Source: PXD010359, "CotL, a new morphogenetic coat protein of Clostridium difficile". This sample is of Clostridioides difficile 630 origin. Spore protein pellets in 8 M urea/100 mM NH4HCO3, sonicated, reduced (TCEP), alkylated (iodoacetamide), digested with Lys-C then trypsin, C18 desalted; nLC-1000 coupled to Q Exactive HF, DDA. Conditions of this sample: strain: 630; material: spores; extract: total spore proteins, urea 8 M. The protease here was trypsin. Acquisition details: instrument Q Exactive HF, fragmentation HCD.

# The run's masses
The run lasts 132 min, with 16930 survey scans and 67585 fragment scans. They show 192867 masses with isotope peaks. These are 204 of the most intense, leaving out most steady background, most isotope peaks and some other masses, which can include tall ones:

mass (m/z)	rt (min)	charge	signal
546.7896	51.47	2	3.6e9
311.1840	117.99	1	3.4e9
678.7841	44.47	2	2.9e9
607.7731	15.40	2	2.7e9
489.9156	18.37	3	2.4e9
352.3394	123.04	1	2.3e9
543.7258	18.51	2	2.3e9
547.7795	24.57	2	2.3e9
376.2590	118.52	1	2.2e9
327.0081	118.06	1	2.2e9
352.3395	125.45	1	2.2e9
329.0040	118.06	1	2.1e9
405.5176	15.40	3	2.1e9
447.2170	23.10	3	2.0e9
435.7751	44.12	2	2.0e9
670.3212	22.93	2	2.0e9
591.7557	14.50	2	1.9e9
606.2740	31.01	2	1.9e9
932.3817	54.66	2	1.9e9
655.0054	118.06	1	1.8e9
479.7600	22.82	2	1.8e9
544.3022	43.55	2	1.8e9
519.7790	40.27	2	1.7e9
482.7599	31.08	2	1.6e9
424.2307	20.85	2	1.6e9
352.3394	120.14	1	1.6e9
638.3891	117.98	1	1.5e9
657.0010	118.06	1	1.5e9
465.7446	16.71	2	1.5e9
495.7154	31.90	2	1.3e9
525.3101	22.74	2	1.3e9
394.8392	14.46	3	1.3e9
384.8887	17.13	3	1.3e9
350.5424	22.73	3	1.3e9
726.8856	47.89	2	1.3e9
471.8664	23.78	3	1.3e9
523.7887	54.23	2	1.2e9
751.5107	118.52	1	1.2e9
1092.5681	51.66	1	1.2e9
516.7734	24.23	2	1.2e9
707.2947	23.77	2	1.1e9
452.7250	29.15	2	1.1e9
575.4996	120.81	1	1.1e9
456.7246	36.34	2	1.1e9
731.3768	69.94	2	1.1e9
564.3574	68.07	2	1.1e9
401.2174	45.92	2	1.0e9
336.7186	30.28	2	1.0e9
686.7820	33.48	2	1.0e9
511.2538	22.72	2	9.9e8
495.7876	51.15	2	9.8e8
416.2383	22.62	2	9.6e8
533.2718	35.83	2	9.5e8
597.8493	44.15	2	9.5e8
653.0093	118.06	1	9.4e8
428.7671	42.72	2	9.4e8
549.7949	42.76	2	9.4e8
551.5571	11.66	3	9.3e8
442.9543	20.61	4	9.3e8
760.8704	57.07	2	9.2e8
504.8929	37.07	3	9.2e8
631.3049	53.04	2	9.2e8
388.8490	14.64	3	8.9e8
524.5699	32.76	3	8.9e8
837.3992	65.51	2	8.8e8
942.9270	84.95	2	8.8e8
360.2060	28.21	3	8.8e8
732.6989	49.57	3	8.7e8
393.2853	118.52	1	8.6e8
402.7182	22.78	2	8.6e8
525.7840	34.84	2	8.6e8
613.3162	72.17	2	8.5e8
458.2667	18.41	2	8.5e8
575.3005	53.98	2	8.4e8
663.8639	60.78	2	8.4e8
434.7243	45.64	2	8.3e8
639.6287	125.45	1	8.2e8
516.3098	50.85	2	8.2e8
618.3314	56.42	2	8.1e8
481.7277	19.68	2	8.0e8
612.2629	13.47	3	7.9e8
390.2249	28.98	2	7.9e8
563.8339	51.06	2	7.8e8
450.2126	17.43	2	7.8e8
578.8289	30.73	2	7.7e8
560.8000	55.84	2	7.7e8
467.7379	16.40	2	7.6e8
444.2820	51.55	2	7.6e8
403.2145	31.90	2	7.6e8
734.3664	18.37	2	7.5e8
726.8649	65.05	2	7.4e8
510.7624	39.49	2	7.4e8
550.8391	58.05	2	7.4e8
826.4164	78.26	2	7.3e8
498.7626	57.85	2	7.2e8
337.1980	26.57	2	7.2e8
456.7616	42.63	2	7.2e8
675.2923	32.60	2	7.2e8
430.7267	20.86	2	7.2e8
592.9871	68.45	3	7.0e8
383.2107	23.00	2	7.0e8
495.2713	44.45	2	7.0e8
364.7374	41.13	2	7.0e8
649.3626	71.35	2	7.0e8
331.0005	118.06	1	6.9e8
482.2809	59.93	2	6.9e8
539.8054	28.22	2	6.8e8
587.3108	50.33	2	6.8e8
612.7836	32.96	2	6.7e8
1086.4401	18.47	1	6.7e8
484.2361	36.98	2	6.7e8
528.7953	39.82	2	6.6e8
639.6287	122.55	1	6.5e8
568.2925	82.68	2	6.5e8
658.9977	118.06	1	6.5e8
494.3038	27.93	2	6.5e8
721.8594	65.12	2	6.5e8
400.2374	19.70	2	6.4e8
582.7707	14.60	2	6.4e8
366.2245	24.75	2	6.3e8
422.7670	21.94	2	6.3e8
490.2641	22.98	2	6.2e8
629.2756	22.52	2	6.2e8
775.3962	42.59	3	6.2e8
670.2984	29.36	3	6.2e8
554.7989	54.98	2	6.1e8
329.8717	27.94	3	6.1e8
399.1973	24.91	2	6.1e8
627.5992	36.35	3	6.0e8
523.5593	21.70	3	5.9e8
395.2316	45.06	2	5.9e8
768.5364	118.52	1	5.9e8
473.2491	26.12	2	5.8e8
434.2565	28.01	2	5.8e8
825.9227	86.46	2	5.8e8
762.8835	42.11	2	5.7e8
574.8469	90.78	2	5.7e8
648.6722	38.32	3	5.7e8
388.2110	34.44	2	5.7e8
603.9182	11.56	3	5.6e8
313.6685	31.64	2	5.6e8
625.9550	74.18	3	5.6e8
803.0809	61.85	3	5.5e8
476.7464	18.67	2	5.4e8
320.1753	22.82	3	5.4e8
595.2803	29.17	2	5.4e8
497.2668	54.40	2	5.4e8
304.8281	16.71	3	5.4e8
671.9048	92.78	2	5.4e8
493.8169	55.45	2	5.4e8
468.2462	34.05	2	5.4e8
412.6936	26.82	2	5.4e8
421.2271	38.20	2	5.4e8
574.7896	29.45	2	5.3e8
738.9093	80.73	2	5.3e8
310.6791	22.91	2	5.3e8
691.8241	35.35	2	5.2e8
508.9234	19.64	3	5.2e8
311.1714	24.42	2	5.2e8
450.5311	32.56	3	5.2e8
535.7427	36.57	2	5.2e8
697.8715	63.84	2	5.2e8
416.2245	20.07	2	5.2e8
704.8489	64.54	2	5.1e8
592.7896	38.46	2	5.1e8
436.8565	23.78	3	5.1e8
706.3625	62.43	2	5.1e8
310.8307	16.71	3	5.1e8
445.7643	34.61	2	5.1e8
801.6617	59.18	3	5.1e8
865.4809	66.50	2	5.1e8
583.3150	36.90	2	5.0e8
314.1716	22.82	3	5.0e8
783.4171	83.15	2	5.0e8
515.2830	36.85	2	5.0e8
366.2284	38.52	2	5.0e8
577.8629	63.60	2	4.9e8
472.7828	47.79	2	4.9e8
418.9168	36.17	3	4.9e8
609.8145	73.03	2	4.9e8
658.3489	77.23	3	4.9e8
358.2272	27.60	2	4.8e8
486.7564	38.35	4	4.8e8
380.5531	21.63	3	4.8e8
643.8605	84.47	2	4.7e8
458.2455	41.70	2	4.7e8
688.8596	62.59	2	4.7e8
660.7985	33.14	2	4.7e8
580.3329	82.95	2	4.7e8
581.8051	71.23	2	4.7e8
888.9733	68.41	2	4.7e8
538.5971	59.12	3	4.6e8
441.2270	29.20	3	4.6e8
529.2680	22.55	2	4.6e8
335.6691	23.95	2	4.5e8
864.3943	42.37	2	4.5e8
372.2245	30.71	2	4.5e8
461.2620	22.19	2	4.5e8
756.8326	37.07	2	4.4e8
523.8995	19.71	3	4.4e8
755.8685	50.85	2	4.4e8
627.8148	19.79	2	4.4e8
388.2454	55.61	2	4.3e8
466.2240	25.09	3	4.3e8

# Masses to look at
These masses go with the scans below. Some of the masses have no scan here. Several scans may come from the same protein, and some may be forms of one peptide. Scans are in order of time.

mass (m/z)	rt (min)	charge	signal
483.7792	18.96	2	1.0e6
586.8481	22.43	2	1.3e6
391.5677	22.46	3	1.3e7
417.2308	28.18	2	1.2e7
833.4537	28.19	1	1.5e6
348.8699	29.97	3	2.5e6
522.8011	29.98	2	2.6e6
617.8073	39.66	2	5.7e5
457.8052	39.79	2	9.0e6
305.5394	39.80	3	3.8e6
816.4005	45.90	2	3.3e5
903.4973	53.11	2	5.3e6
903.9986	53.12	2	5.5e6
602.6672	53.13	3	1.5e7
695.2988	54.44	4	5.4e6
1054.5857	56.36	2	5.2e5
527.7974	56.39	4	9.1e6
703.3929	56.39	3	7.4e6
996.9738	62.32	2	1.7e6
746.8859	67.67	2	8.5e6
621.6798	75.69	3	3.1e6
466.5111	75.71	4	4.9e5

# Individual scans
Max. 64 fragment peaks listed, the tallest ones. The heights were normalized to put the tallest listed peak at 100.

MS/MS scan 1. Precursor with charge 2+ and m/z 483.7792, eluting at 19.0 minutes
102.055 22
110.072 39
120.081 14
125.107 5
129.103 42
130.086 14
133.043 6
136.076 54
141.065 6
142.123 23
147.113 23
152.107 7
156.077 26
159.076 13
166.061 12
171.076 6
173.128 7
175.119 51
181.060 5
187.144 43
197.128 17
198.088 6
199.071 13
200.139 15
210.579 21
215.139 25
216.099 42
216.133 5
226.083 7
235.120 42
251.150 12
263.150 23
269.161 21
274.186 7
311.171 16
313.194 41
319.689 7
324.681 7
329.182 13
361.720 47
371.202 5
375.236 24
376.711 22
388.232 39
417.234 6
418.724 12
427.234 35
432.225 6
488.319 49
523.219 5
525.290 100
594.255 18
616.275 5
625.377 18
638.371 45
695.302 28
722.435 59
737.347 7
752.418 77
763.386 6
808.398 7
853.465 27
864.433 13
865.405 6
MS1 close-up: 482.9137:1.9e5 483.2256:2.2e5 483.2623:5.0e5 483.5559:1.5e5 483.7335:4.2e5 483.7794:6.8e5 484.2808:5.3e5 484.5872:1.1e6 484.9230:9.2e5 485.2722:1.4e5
Candidate: LTNLHNVR (99%)
Protein: PTS system, mannose/fructose/sorbose IIA component (CD630_10740, Q18AT0)
Annotated peaks: 175.119 [y1], 274.186 [y2], 388.232 [y3], 525.290 [y4], 263.150 [y4++], 638.371 [y5], 319.689 [y5++], 752.418 [y6], 376.711 [y6++], 853.465 [y7], 427.234 [y7++], 215.139 [b2], 329.182 [b3], 371.202 [y3-NH3], 418.724 [y7-NH3++], 197.128 [b2-H2O], 311.171 [b3-H2O], 187.144 [a2], 198.088 [internal-TN-H2O], 216.099 [internal-TN], 251.150 [internal-LH], 110.072 [immonium H]

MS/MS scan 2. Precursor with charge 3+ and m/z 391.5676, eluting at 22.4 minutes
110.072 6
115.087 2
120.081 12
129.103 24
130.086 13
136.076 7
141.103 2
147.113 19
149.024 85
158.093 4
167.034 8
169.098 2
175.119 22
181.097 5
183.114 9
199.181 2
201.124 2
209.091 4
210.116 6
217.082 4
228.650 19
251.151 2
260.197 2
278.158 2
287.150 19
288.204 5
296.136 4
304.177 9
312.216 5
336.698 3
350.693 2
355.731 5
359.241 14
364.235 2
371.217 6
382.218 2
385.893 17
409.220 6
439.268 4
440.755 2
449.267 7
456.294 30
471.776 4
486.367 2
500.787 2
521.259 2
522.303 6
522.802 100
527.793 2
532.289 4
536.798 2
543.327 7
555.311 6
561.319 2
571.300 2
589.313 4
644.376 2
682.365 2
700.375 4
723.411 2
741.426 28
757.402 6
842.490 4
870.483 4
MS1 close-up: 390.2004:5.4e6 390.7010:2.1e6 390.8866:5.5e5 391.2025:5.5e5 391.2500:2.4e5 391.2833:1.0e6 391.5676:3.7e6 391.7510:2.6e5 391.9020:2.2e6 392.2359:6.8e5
Candidate: KFRPTSPALR (99%)
Protein: Large ribosomal subunit protein uL2 (rplB, Q18CG3)
Annotated peaks: 175.119 [y1], 288.204 [y2], 359.241 [y3], 456.294 [y4], 228.650 [y4++], 543.327 [y5], 644.376 [y6], 741.426 [y7], 371.217 [y7++], 449.267 [y8++], 522.802 [y9++], 158.093 [y1-NH3], 439.268 [y4-NH3], 723.411 [y7-H2O], 440.755 [y8-NH3++], 700.375 [b6-NH3], 350.693 [b6-NH3++], 385.893 [parent-NH3+++], 141.103 [internal-PA-CO], 169.098 [internal-PA], 304.177 [internal-FR], 120.081 [immonium F]

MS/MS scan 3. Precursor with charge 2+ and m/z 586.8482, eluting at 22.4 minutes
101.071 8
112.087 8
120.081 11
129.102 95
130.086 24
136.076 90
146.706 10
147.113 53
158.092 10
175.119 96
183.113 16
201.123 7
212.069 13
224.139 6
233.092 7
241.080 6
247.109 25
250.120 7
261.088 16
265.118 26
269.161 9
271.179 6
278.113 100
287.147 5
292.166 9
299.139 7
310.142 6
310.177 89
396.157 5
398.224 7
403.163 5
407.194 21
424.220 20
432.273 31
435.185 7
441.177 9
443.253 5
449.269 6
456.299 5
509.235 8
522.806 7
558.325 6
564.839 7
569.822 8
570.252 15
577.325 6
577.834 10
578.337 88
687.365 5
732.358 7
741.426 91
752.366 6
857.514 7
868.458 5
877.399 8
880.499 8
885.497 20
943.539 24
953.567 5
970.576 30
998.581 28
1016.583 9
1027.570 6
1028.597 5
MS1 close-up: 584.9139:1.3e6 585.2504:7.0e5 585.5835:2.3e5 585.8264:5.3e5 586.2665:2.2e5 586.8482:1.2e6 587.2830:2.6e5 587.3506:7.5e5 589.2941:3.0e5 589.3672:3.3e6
Same neutral mass as scan 2, at another charge and at about the same time. Recurring here: that scan's y1, y4, y7, y8++ and y9++.
Candidate: KFRPTSPALR (99%)
Protein: Large ribosomal subunit protein uL2 (rplB, Q18CG3)
Annotated peaks: 175.119 [y1], 456.299 [y4], 741.426 [y7], 449.269 [y8++], 522.806 [y9++], 432.273 [b3], 885.497 [b8], 443.253 [b8++], 998.581 [b9], 158.092 [y1-NH3], 271.179 [y2-NH3], 880.499 [y8-NH3], 1027.570 [y9-NH3], 578.337 [parent-NH3++], 112.087 [immonium R-NH3], 120.081 [immonium F]

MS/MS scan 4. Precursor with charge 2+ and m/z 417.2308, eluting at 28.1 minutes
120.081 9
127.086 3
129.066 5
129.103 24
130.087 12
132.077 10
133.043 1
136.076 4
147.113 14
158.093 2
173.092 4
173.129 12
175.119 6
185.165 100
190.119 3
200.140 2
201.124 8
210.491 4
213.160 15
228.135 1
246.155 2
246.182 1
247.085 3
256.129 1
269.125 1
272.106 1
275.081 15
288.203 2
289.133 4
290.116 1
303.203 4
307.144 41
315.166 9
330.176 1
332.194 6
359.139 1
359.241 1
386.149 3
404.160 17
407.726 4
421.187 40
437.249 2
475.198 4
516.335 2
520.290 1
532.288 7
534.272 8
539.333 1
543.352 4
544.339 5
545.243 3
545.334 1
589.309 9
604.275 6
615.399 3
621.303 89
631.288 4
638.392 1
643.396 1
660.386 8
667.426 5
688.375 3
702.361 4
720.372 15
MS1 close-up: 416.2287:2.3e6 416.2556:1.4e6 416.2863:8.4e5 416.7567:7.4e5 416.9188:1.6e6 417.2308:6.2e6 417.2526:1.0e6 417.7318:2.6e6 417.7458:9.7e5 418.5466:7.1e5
Candidate: LVSINC[+57.0215]K (99%)
Protein: Large ribosomal subunit protein uL2 (rplB, Q18CG3)
Annotated peaks: 147.113 [y1], 307.144 [y2], 421.187 [y3], 534.272 [y4], 621.303 [y5], 720.372 [y6], 213.160 [b2], 129.103 [y1-H2O], 130.087 [y1-NH3], 289.133 [y2-H2O], 290.116 [y2-NH3], 404.160 [y3-NH3], 604.275 [y5-NH3], 702.361 [y6-H2O], 185.165 [a2], 173.129 [internal-SI-CO], 200.140 [internal-IN-CO], 201.124 [internal-SI], 228.135 [internal-IN], 247.085 [internal-NC[+57.0215]-CO], 275.081 [internal-NC[+57.0215]], 315.166 [internal-SIN], 475.198 [internal-SINC[+57.0215]], 133.043 [immonium C(cam)]

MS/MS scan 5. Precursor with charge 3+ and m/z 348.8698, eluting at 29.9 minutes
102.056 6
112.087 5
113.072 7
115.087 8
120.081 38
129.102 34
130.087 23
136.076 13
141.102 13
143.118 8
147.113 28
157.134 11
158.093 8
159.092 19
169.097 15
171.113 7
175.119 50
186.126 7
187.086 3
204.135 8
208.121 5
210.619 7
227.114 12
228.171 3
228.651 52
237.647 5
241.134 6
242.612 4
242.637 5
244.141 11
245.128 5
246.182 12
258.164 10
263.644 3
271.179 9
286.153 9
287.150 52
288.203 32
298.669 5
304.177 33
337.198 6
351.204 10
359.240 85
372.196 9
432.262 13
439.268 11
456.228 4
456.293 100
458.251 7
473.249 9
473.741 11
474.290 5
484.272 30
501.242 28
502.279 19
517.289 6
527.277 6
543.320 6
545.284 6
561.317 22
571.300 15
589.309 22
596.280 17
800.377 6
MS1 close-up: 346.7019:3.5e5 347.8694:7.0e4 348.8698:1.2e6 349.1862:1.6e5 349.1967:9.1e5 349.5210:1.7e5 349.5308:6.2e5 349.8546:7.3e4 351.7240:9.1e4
Compared with scan 2, the neutral mass is about 128.09 Da lighter. The peaks in common include scan 2's y1, y2, y3, y4, y4++ and y5.
Candidate: FRPTSPALR (99%)
Protein: Large ribosomal subunit protein uL2 (rplB, Q18CG3)
Annotated peaks: 175.119 [y1], 288.203 [y2], 359.240 [y3], 456.293 [y4], 228.651 [y4++], 543.320 [y5], 304.177 [b2], 502.279 [b4], 589.309 [b5], 158.093 [y1-NH3], 271.179 [y2-NH3], 439.268 [y4-NH3], 287.150 [b2-NH3], 484.272 [b4-H2O], 242.637 [b4-H2O++], 571.300 [b5-H2O], 286.153 [b5-H2O++], 561.317 [a5], 141.102 [internal-PA-CO], 169.097 [internal-PA], 112.087 [immonium R-NH3], 120.081 [immonium F]

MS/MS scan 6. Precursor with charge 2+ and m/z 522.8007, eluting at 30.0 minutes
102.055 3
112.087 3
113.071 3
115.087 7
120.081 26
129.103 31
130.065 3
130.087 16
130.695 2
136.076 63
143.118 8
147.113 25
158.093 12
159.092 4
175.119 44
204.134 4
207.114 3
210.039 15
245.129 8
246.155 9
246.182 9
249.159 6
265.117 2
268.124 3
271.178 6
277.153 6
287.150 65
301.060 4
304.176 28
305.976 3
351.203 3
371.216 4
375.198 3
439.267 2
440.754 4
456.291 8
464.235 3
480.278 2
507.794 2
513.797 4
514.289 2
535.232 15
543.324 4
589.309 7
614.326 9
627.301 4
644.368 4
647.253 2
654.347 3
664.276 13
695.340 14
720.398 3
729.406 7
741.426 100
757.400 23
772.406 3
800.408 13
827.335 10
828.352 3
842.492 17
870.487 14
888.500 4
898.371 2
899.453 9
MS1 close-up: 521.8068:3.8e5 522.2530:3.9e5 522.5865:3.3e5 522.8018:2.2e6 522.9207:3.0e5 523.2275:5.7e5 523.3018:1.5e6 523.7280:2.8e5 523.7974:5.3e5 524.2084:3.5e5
Same neutral mass as scan 5, in a different charge state and at about the same time. The peaks in common include scan 5's b2, b5, y1, y4 and y5.
Candidate: FRPTSPALR (99%)
Protein: Large ribosomal subunit protein uL2 (rplB, Q18CG3)
Annotated peaks: 175.119 [y1], 456.291 [y4], 543.324 [y5], 644.368 [y6], 741.426 [y7], 371.216 [y7++], 304.176 [b2], 589.309 [b5], 757.400 [b7], 870.487 [b8], 158.093 [y1-NH3], 271.178 [y2-NH3], 439.267 [y4-NH3], 440.754 [y8-NH3++], 287.150 [b2-NH3], 729.406 [a7], 842.492 [a8], 513.797 [parent-H2O++], 514.289 [parent-NH3++], 112.087 [immonium R-NH3], 120.081 [immonium F]

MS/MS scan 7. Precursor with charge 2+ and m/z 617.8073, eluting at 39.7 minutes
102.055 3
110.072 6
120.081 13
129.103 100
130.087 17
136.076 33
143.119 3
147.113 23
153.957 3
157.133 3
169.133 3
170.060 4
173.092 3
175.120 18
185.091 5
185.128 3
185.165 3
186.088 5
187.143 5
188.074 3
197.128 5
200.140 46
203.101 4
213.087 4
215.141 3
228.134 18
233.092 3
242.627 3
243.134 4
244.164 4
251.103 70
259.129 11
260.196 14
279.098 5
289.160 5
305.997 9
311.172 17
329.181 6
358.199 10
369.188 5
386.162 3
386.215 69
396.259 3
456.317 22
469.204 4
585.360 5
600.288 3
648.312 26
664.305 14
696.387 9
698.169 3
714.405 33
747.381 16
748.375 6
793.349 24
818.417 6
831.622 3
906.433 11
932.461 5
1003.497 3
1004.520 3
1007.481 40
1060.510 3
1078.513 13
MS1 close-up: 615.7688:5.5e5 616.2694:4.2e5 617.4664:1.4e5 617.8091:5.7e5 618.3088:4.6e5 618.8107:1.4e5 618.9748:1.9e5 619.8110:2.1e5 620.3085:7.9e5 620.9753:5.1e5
Candidate: [+57.0215]-VATIEYDPNR (85%)
Protein: Large ribosomal subunit protein uL2 (rplB, Q18CG3)
Annotated peaks: 175.120 [y1], 289.160 [y2], 386.215 [y3], 664.305 [y5], 793.349 [y6], 906.433 [y7], 1007.481 [y8], 1078.513 [y9], 228.134 [b2], 329.181 [b3], 369.188 [y3-NH3], 311.172 [b3-H2O], 129.103 [a1], 200.140 [a2], 173.092 [internal-AT], 185.091 [internal-DP-CO], 187.143 [internal-TI-CO], 197.128 [internal-TI-H2O], 213.087 [internal-DP], 215.141 [internal-TI], 243.134 [internal-IE], 251.103 [internal-YD-CO], 279.098 [internal-YD], 102.055 [immonium E], 136.076 [immonium Y]

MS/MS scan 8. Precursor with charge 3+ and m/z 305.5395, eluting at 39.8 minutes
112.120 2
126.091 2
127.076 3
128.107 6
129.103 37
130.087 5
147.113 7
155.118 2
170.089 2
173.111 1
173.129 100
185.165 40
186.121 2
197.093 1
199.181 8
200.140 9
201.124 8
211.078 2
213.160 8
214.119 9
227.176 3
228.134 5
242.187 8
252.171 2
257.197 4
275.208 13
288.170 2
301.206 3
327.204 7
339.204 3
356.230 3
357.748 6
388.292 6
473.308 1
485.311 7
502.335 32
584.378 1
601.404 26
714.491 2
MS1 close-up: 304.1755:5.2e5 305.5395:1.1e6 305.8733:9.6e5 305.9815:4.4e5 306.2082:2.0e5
Candidate: SLLVNLKK (95%)
Protein: Large ribosomal subunit protein uL2 (rplB, Q18CG3)
Annotated peaks: 147.113 [y1], 275.208 [y2], 388.292 [y3], 502.335 [y4], 601.404 [y5], 301.206 [y5++], 714.491 [y6], 357.748 [y6++], 201.124 [b2], 129.103 [y1-H2O], 130.087 [y1-NH3], 257.197 [y2-H2O], 485.311 [y4-NH3], 584.378 [y5-NH3], 173.129 [a2], 185.165 [internal-LV-CO], 199.181 [internal-LL-CO], 200.140 [internal-NL-CO], 213.160 [internal-LV], 214.119 [internal-VN], 227.176 [internal-LL], 228.134 [internal-NL], 242.187 [internal-LK], 327.204 [internal-LVN], 356.230 [internal-NLK]

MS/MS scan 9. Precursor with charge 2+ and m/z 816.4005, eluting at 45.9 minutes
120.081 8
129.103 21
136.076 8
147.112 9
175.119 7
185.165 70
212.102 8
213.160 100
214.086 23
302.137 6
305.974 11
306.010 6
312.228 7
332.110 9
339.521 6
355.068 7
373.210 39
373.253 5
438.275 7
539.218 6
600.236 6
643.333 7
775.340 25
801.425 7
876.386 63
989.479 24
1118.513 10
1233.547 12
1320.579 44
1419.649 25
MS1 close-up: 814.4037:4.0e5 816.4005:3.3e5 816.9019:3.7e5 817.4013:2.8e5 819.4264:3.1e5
Candidate: VLVSDEITC[+57.0215]NQPEK (99%)
Protein: Large ribosomal subunit protein uL2 (rplB, Q18CG3)
Annotated peaks: 147.112 [y1], 373.210 [y3], 775.340 [y6], 876.386 [y7], 989.479 [y8], 1118.513 [y9], 1233.547 [y10], 1320.579 [y11], 1419.649 [y12], 213.160 [b2], 312.228 [b3], 643.333 [b6], 129.103 [y1-H2O], 185.165 [a2], 302.137 [internal-VSD], 332.110 [internal-SDE]

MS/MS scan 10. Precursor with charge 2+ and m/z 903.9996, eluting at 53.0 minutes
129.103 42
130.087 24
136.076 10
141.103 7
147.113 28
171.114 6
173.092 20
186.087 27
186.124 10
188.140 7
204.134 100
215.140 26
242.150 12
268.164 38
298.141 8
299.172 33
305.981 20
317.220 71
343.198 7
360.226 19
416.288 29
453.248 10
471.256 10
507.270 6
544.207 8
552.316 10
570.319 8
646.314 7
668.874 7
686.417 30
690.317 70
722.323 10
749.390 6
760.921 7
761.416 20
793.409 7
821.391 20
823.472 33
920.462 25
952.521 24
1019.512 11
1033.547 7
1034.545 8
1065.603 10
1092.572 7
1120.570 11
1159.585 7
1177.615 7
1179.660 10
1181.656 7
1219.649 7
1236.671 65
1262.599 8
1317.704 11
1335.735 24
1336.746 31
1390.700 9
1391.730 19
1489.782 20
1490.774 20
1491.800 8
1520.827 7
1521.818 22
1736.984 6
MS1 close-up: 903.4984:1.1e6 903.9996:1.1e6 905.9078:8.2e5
Candidate: ATIGQVGNIEHGNVVIGK isolated at M+1 (99%)
Protein: Large ribosomal subunit protein uL2 (rplB, Q18CG3)
Annotated peaks: 147.113 [y1], 204.134 [y2], 317.220 [y3], 416.288 [y4], 686.417 [y7], 823.472 [y8], 952.521 [y9], 1065.603 [y10], 1179.660 [y11], 1236.671 [y12], 1335.735 [y13], 1520.827 [y15], 760.921 [y15++], 173.092 [b2], 343.198 [b4], 471.256 [b5], 570.319 [b6], 1120.570 [b11], 1177.615 [b12], 646.314 [b13++], 1390.700 [b14], 1489.782 [b15], 129.103 [y1-H2O], 130.087 [y1-NH3], 186.124 [y2-H2O], 1219.649 [y12-NH3], 1317.704 [y13-H2O], 268.164 [b3-H2O], 453.248 [b5-H2O], 552.316 [b6-H2O], 1159.585 [b12-H2O], 793.409 [b16-NH3++], 171.114 [internal-IG], 186.087 [internal-GQ], 215.140 [internal-TI], 299.172 [internal-IGQ], 761.416 [y15++ isotope], 1336.746 [y13 isotope], 1490.774 [b15 isotope], 1521.818 [y15 isotope]

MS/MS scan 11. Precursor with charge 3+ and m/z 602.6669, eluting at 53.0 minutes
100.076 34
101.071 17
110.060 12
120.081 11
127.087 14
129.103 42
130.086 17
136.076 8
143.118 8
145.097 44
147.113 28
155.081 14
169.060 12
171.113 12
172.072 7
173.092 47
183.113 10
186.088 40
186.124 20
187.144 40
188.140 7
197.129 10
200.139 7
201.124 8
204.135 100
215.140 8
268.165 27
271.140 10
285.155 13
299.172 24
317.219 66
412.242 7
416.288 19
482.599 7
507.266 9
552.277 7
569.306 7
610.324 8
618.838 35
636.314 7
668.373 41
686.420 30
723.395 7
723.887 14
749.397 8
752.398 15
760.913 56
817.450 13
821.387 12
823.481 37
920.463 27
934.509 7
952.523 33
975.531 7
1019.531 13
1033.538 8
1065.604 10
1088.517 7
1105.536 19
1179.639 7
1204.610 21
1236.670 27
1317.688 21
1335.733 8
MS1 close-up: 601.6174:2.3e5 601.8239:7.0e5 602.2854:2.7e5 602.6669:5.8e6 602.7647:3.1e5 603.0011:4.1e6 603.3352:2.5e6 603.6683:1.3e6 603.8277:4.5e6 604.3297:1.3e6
Candidate: ATIGQVGNIEHGNVVIGK (99%)
Protein: Large ribosomal subunit protein uL2 (rplB, Q18CG3)
Annotated peaks: 147.113 [y1], 204.135 [y2], 317.219 [y3], 416.288 [y4], 686.420 [y7], 823.481 [y8], 412.242 [y8++], 952.523 [y9], 1065.604 [y10], 1179.639 [y11], 1236.670 [y12], 618.838 [y12++], 1335.733 [y13], 668.373 [y13++], 760.913 [y15++], 817.450 [y16++], 173.092 [b2], 129.103 [y1-H2O], 130.086 [y1-NH3], 186.124 [y2-H2O], 934.509 [y9-H2O], 723.395 [y14-H2O++], 723.887 [y14-NH3++], 752.398 [y15-NH3++], 155.081 [b2-H2O], 268.165 [b3-H2O], 610.324 [b7-NH3], 552.277 [b11-NH3++], 145.097 [a2], 143.118 [internal-IG-CO], 171.113 [internal-IG], 172.072 [internal-GN], 186.088 [internal-GQ], 187.144 [internal-TI-CO], 197.129 [internal-TI-H2O], 215.140 [internal-TI], 271.140 [internal-VGN], 285.155 [internal-GQV], 299.172 [internal-IGQ], 101.071 [immonium Q]

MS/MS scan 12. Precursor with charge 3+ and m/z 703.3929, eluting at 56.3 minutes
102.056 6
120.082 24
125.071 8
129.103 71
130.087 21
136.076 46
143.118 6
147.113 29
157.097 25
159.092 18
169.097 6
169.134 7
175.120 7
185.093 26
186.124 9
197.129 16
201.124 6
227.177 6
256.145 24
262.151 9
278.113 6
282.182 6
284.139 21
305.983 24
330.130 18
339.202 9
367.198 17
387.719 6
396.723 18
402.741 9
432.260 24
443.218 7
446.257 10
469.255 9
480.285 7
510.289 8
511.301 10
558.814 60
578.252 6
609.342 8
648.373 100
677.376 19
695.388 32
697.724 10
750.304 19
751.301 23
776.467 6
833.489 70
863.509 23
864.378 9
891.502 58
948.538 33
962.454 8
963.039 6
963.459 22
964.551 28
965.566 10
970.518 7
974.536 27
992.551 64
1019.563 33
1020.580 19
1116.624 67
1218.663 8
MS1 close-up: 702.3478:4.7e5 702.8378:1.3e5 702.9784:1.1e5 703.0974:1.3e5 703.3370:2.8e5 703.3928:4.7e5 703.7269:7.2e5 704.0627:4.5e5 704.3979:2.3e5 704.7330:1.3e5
Candidate: SPIGRPSPVTPWGKPALGYK (99%)
Protein: Large ribosomal subunit protein uL2 (rplB, Q18CG3)
Annotated peaks: 147.113 [y1], 367.198 [y3], 480.285 [y4], 648.373 [y6], 776.467 [y7], 833.489 [y8], 1019.563 [y9], 510.289 [y9++], 1116.624 [y10], 558.814 [y10++], 609.342 [y11++], 185.093 [b2], 511.301 [b5], 695.388 [b7], 396.723 [b8++], 891.502 [b9], 446.257 [b9++], 992.551 [b10], 129.103 [y1-H2O], 130.087 [y1-NH3], 677.376 [b7-H2O], 387.719 [b8-H2O++], 974.536 [b10-H2O], 157.097 [a2], 863.509 [a9], 697.724 [parent-NH3+++], 169.097 [internal-PA], 169.134 [internal-PV-CO], 186.124 [internal-GK], 197.129 [internal-PV], 201.124 [internal-VT], 256.145 [internal-PW-CO], 282.182 [internal-PAL], 284.139 [internal-PW], 339.202 [internal-PALG], 469.255 [internal-PWGK], 136.076 [immonium Y], 159.092 [immonium W]

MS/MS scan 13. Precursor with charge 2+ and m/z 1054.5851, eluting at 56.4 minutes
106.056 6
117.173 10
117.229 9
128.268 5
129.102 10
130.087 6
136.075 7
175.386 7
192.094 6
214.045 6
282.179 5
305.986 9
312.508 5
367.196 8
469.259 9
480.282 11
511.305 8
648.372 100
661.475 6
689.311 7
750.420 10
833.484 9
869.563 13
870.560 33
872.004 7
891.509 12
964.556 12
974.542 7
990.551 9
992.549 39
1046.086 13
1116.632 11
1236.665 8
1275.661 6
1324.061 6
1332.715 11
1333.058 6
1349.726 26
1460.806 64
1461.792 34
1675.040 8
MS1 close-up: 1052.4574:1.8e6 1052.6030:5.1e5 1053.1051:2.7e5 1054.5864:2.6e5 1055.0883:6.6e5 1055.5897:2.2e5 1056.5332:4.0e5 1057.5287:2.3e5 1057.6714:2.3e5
Same neutral mass as scan 12, in a different charge state and at about the same time. Shared peaks include scan 12's b5, b9, b10, y3, y4, y6, y8 and y10.
Candidate: SPIGRPSPVTPWGKPALGYK (90%)
Protein: Large ribosomal subunit protein uL2 (rplB, Q18CG3)
Annotated peaks: 367.196 [y3], 480.282 [y4], 648.372 [y6], 833.484 [y8], 1116.632 [y10], 511.305 [b5], 891.509 [b9], 992.549 [b10], 1275.661 [b12], 1332.715 [b13], 1460.806 [b14], 129.102 [y1-H2O], 130.087 [y1-NH3], 974.542 [b10-H2O], 964.556 [a10], 1046.086 [parent-NH3++], 282.179 [internal-PAL], 469.259 [internal-PWGK], 136.075 [immonium Y]

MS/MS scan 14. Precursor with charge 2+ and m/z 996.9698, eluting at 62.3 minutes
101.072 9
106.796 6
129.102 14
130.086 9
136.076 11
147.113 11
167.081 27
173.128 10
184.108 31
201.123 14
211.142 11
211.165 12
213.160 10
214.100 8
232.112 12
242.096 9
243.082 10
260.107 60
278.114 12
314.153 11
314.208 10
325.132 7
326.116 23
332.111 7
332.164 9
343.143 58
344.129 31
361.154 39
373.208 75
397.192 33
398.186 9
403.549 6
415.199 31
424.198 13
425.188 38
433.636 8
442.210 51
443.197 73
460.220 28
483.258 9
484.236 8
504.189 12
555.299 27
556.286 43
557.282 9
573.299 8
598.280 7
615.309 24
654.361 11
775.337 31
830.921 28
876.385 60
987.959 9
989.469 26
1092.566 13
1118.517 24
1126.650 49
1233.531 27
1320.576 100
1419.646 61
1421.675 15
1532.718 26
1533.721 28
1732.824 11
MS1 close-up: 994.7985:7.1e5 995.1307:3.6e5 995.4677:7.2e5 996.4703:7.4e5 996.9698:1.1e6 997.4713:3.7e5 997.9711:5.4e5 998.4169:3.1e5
Candidate: QMTVLVSDEITC[+57.0215]NQPEK isolated at M+1 (99%)
Protein: Large ribosomal subunit protein uL2 (rplB, Q18CG3)
Annotated peaks: 147.113 [y1], 373.208 [y3], 615.309 [y5], 775.337 [y6], 876.385 [y7], 989.469 [y8], 1118.517 [y9], 1233.531 [y10], 1320.576 [y11], 1419.646 [y12], 1532.718 [y13], 1732.824 [y15], 260.107 [b2], 361.154 [b3], 460.220 [b4], 573.299 [b5], 129.102 [y1-H2O], 130.086 [y1-NH3], 483.258 [y4-H2O], 484.236 [y4-NH3], 598.280 [y5-NH3], 242.096 [b2-H2O], 243.082 [b2-NH3], 343.143 [b3-H2O], 344.129 [b3-NH3], 442.210 [b4-H2O], 443.197 [b4-NH3], 555.299 [b5-H2O], 556.286 [b5-NH3], 654.361 [b6-H2O], 101.072 [a1], 232.112 [a2], 987.959 [parent-NH3++], 173.128 [internal-TV-CO], 201.123 [internal-TV], 213.160 [internal-VL], 314.153 [internal-MTV-H2O], 314.208 [internal-TVL], 332.111 [internal-SDE], 332.164 [internal-MTV], 504.189 [internal-TC[+57.0215]NQ], 1533.721 [y13 isotope]

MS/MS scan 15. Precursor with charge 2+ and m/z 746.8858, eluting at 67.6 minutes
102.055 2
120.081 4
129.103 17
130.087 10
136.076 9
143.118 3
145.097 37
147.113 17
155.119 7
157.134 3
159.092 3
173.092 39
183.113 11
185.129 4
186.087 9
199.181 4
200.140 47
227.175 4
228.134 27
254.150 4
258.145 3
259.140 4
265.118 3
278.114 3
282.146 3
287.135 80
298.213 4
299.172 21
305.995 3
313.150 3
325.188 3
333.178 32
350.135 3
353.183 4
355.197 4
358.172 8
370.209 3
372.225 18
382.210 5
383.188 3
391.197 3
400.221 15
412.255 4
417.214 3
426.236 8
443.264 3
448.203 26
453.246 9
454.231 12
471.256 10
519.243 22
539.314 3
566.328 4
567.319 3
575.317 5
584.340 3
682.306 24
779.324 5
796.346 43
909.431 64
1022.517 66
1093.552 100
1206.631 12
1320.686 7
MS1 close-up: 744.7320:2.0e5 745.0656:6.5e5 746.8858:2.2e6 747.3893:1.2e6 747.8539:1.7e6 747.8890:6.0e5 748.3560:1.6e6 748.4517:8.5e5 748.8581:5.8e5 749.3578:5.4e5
Candidate: TANIALLNYADGEK (99%)
Protein: Large ribosomal subunit protein uL2 (rplB, Q18CG3)
Annotated peaks: 147.113 [y1], 333.178 [y3], 448.203 [y4], 519.243 [y5], 682.306 [y6], 796.346 [y7], 909.431 [y8], 1022.517 [y9], 1093.552 [y10], 1206.631 [y11], 1320.686 [y12], 173.092 [b2], 287.135 [b3], 400.221 [b4], 471.256 [b5], 584.340 [b6], 129.103 [y1-H2O], 130.087 [y1-NH3], 258.145 [y2-H2O], 779.324 [y7-NH3], 382.210 [b4-H2O], 383.188 [b4-NH3], 453.246 [b5-H2O], 454.231 [b5-NH3], 566.328 [b6-H2O], 567.319 [b6-NH3], 145.097 [a2], 259.140 [a3], 372.225 [a4], 443.264 [a5], 157.134 [internal-IA-CO], 185.129 [internal-IA], 186.087 [internal-AN], 199.181 [internal-LL-CO], 200.140 [internal-NI-CO], 227.175 [internal-LL], 228.134 [internal-NI], 278.114 [internal-NY], 298.213 [internal-IAL], 299.172 [internal-ANI], 350.135 [internal-YAD], 370.209 [internal-ANIA], 391.197 [internal-LNY], 412.255 [internal-NIAL], 102.055 [immonium E], 136.076 [immonium Y]

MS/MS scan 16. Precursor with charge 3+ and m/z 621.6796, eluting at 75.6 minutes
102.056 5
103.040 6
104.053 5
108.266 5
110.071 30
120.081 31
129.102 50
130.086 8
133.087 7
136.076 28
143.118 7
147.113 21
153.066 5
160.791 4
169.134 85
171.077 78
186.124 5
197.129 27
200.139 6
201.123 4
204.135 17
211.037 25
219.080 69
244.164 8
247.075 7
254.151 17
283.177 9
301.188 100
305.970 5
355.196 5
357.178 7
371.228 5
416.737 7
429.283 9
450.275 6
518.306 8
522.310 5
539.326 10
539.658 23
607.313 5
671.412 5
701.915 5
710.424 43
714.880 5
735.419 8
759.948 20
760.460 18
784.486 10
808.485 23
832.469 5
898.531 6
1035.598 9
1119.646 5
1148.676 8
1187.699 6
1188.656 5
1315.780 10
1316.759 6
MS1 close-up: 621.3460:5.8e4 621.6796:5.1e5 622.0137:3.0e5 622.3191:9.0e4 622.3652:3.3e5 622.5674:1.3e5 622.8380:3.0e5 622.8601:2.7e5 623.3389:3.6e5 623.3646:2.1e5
Candidate: DMPVGTIIHNIELKPGK isolated at M+1 (99%)
Protein: Large ribosomal subunit protein uL2 (rplB, Q18CG3)
Annotated peaks: 147.113 [y1], 204.135 [y2], 301.188 [y3], 429.283 [y4], 671.412 [y6], 784.486 [y7], 898.531 [y8], 1035.598 [y9], 518.306 [y9++], 1148.676 [y10], 710.424 [y13++], 759.948 [y14++], 808.485 [y15++], 539.326 [y15+++], 247.075 [b2], 129.102 [y1-H2O], 130.086 [y1-NH3], 186.124 [y2-H2O], 283.177 [y3-H2O], 701.915 [y13-NH3++], 219.080 [a2], 169.134 [internal-PV-CO], 197.129 [internal-PV], 254.151 [internal-PVG], 355.196 [internal-PVGT], 357.178 [internal-NIE], 371.228 [internal-ELK], 102.056 [immonium E], 104.053 [immonium M], 110.071 [immonium H], 539.658 [y15+++ isotope]

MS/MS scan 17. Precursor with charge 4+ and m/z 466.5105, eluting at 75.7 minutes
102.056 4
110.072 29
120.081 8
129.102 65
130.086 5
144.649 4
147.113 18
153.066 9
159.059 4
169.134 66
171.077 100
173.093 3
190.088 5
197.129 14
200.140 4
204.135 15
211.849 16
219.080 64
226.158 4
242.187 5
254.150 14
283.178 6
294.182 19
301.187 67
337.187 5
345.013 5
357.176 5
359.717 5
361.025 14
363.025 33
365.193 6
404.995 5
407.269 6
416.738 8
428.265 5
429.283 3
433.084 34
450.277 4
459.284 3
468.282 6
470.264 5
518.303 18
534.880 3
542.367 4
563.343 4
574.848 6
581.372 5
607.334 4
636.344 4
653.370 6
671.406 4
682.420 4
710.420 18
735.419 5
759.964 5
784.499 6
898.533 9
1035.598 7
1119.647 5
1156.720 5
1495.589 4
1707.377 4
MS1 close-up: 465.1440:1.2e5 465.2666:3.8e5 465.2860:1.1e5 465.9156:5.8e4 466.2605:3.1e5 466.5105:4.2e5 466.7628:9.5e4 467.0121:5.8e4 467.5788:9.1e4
Candidate: DMPVGTIIHNIELKPGK isolated at M+1 (99%)
Protein: Large ribosomal subunit protein uL2 (rplB, Q18CG3)
Annotated peaks: 147.113 [y1], 204.135 [y2], 301.187 [y3], 429.283 [y4], 542.367 [y5], 671.406 [y6], 784.499 [y7], 898.533 [y8], 1035.598 [y9], 518.303 [y9++], 574.848 [y10++], 710.420 [y13++], 759.964 [y14++], 129.102 [y1-H2O], 130.086 [y1-NH3], 283.178 [y3-H2O], 219.080 [a2], 254.150 [internal-PVG], 357.176 [internal-NIE], 365.193 [internal-IHN], 468.282 [internal-ELKP], 470.264 [internal-NIEL], 102.056 [immonium E], 110.072 [immonium H]

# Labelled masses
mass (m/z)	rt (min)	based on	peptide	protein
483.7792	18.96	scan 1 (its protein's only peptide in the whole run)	LTNLHNVR	PTS system, mannose/fructose/sorbose IIA component (Q18AT0) (rests on one peptide)
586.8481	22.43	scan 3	KFRPTSPALR	rplB
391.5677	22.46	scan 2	KFRPTSPALR	rplB
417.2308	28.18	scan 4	LVSINC[+57.0215]K	rplB
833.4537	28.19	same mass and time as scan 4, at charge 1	LVSINC[+57.0215]K	rplB
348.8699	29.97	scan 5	FRPTSPALR	rplB
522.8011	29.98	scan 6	FRPTSPALR	rplB
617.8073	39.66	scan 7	[+57.0215]-VATIEYDPNR	rplB
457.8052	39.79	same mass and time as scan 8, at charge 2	SLLVNLKK	rplB
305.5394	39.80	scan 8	SLLVNLKK	rplB
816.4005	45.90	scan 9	VLVSDEITC[+57.0215]NQPEK	rplB
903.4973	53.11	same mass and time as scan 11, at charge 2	ATIGQVGNIEHGNVVIGK	rplB
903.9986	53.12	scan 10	ATIGQVGNIEHGNVVIGK isolated at M+1	rplB
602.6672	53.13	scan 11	ATIGQVGNIEHGNVVIGK	rplB
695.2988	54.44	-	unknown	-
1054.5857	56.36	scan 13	SPIGRPSPVTPWGKPALGYK	rplB
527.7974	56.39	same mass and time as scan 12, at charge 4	SPIGRPSPVTPWGKPALGYK	rplB
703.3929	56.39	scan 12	SPIGRPSPVTPWGKPALGYK	rplB
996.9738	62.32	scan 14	QMTVLVSDEITC[+57.0215]NQPEK isolated at M+1	rplB
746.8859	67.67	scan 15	TANIALLNYADGEK	rplB
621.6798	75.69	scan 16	DMPVGTIIHNIELKPGK isolated at M+1	rplB
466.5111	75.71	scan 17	DMPVGTIIHNIELKPGK isolated at M+1	rplB

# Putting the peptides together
- Scans 2, 3, 4, 5, 6, 7, 8, 9, 10, 11, 12, 13, 14, 15, 16 and 17: 11 peptides of Large ribosomal subunit protein uL2 (rplB, Q18CG3). These scans cover residues 5-39, 78-101, 134-150, 183-207 and 239-258 of its 276 residues.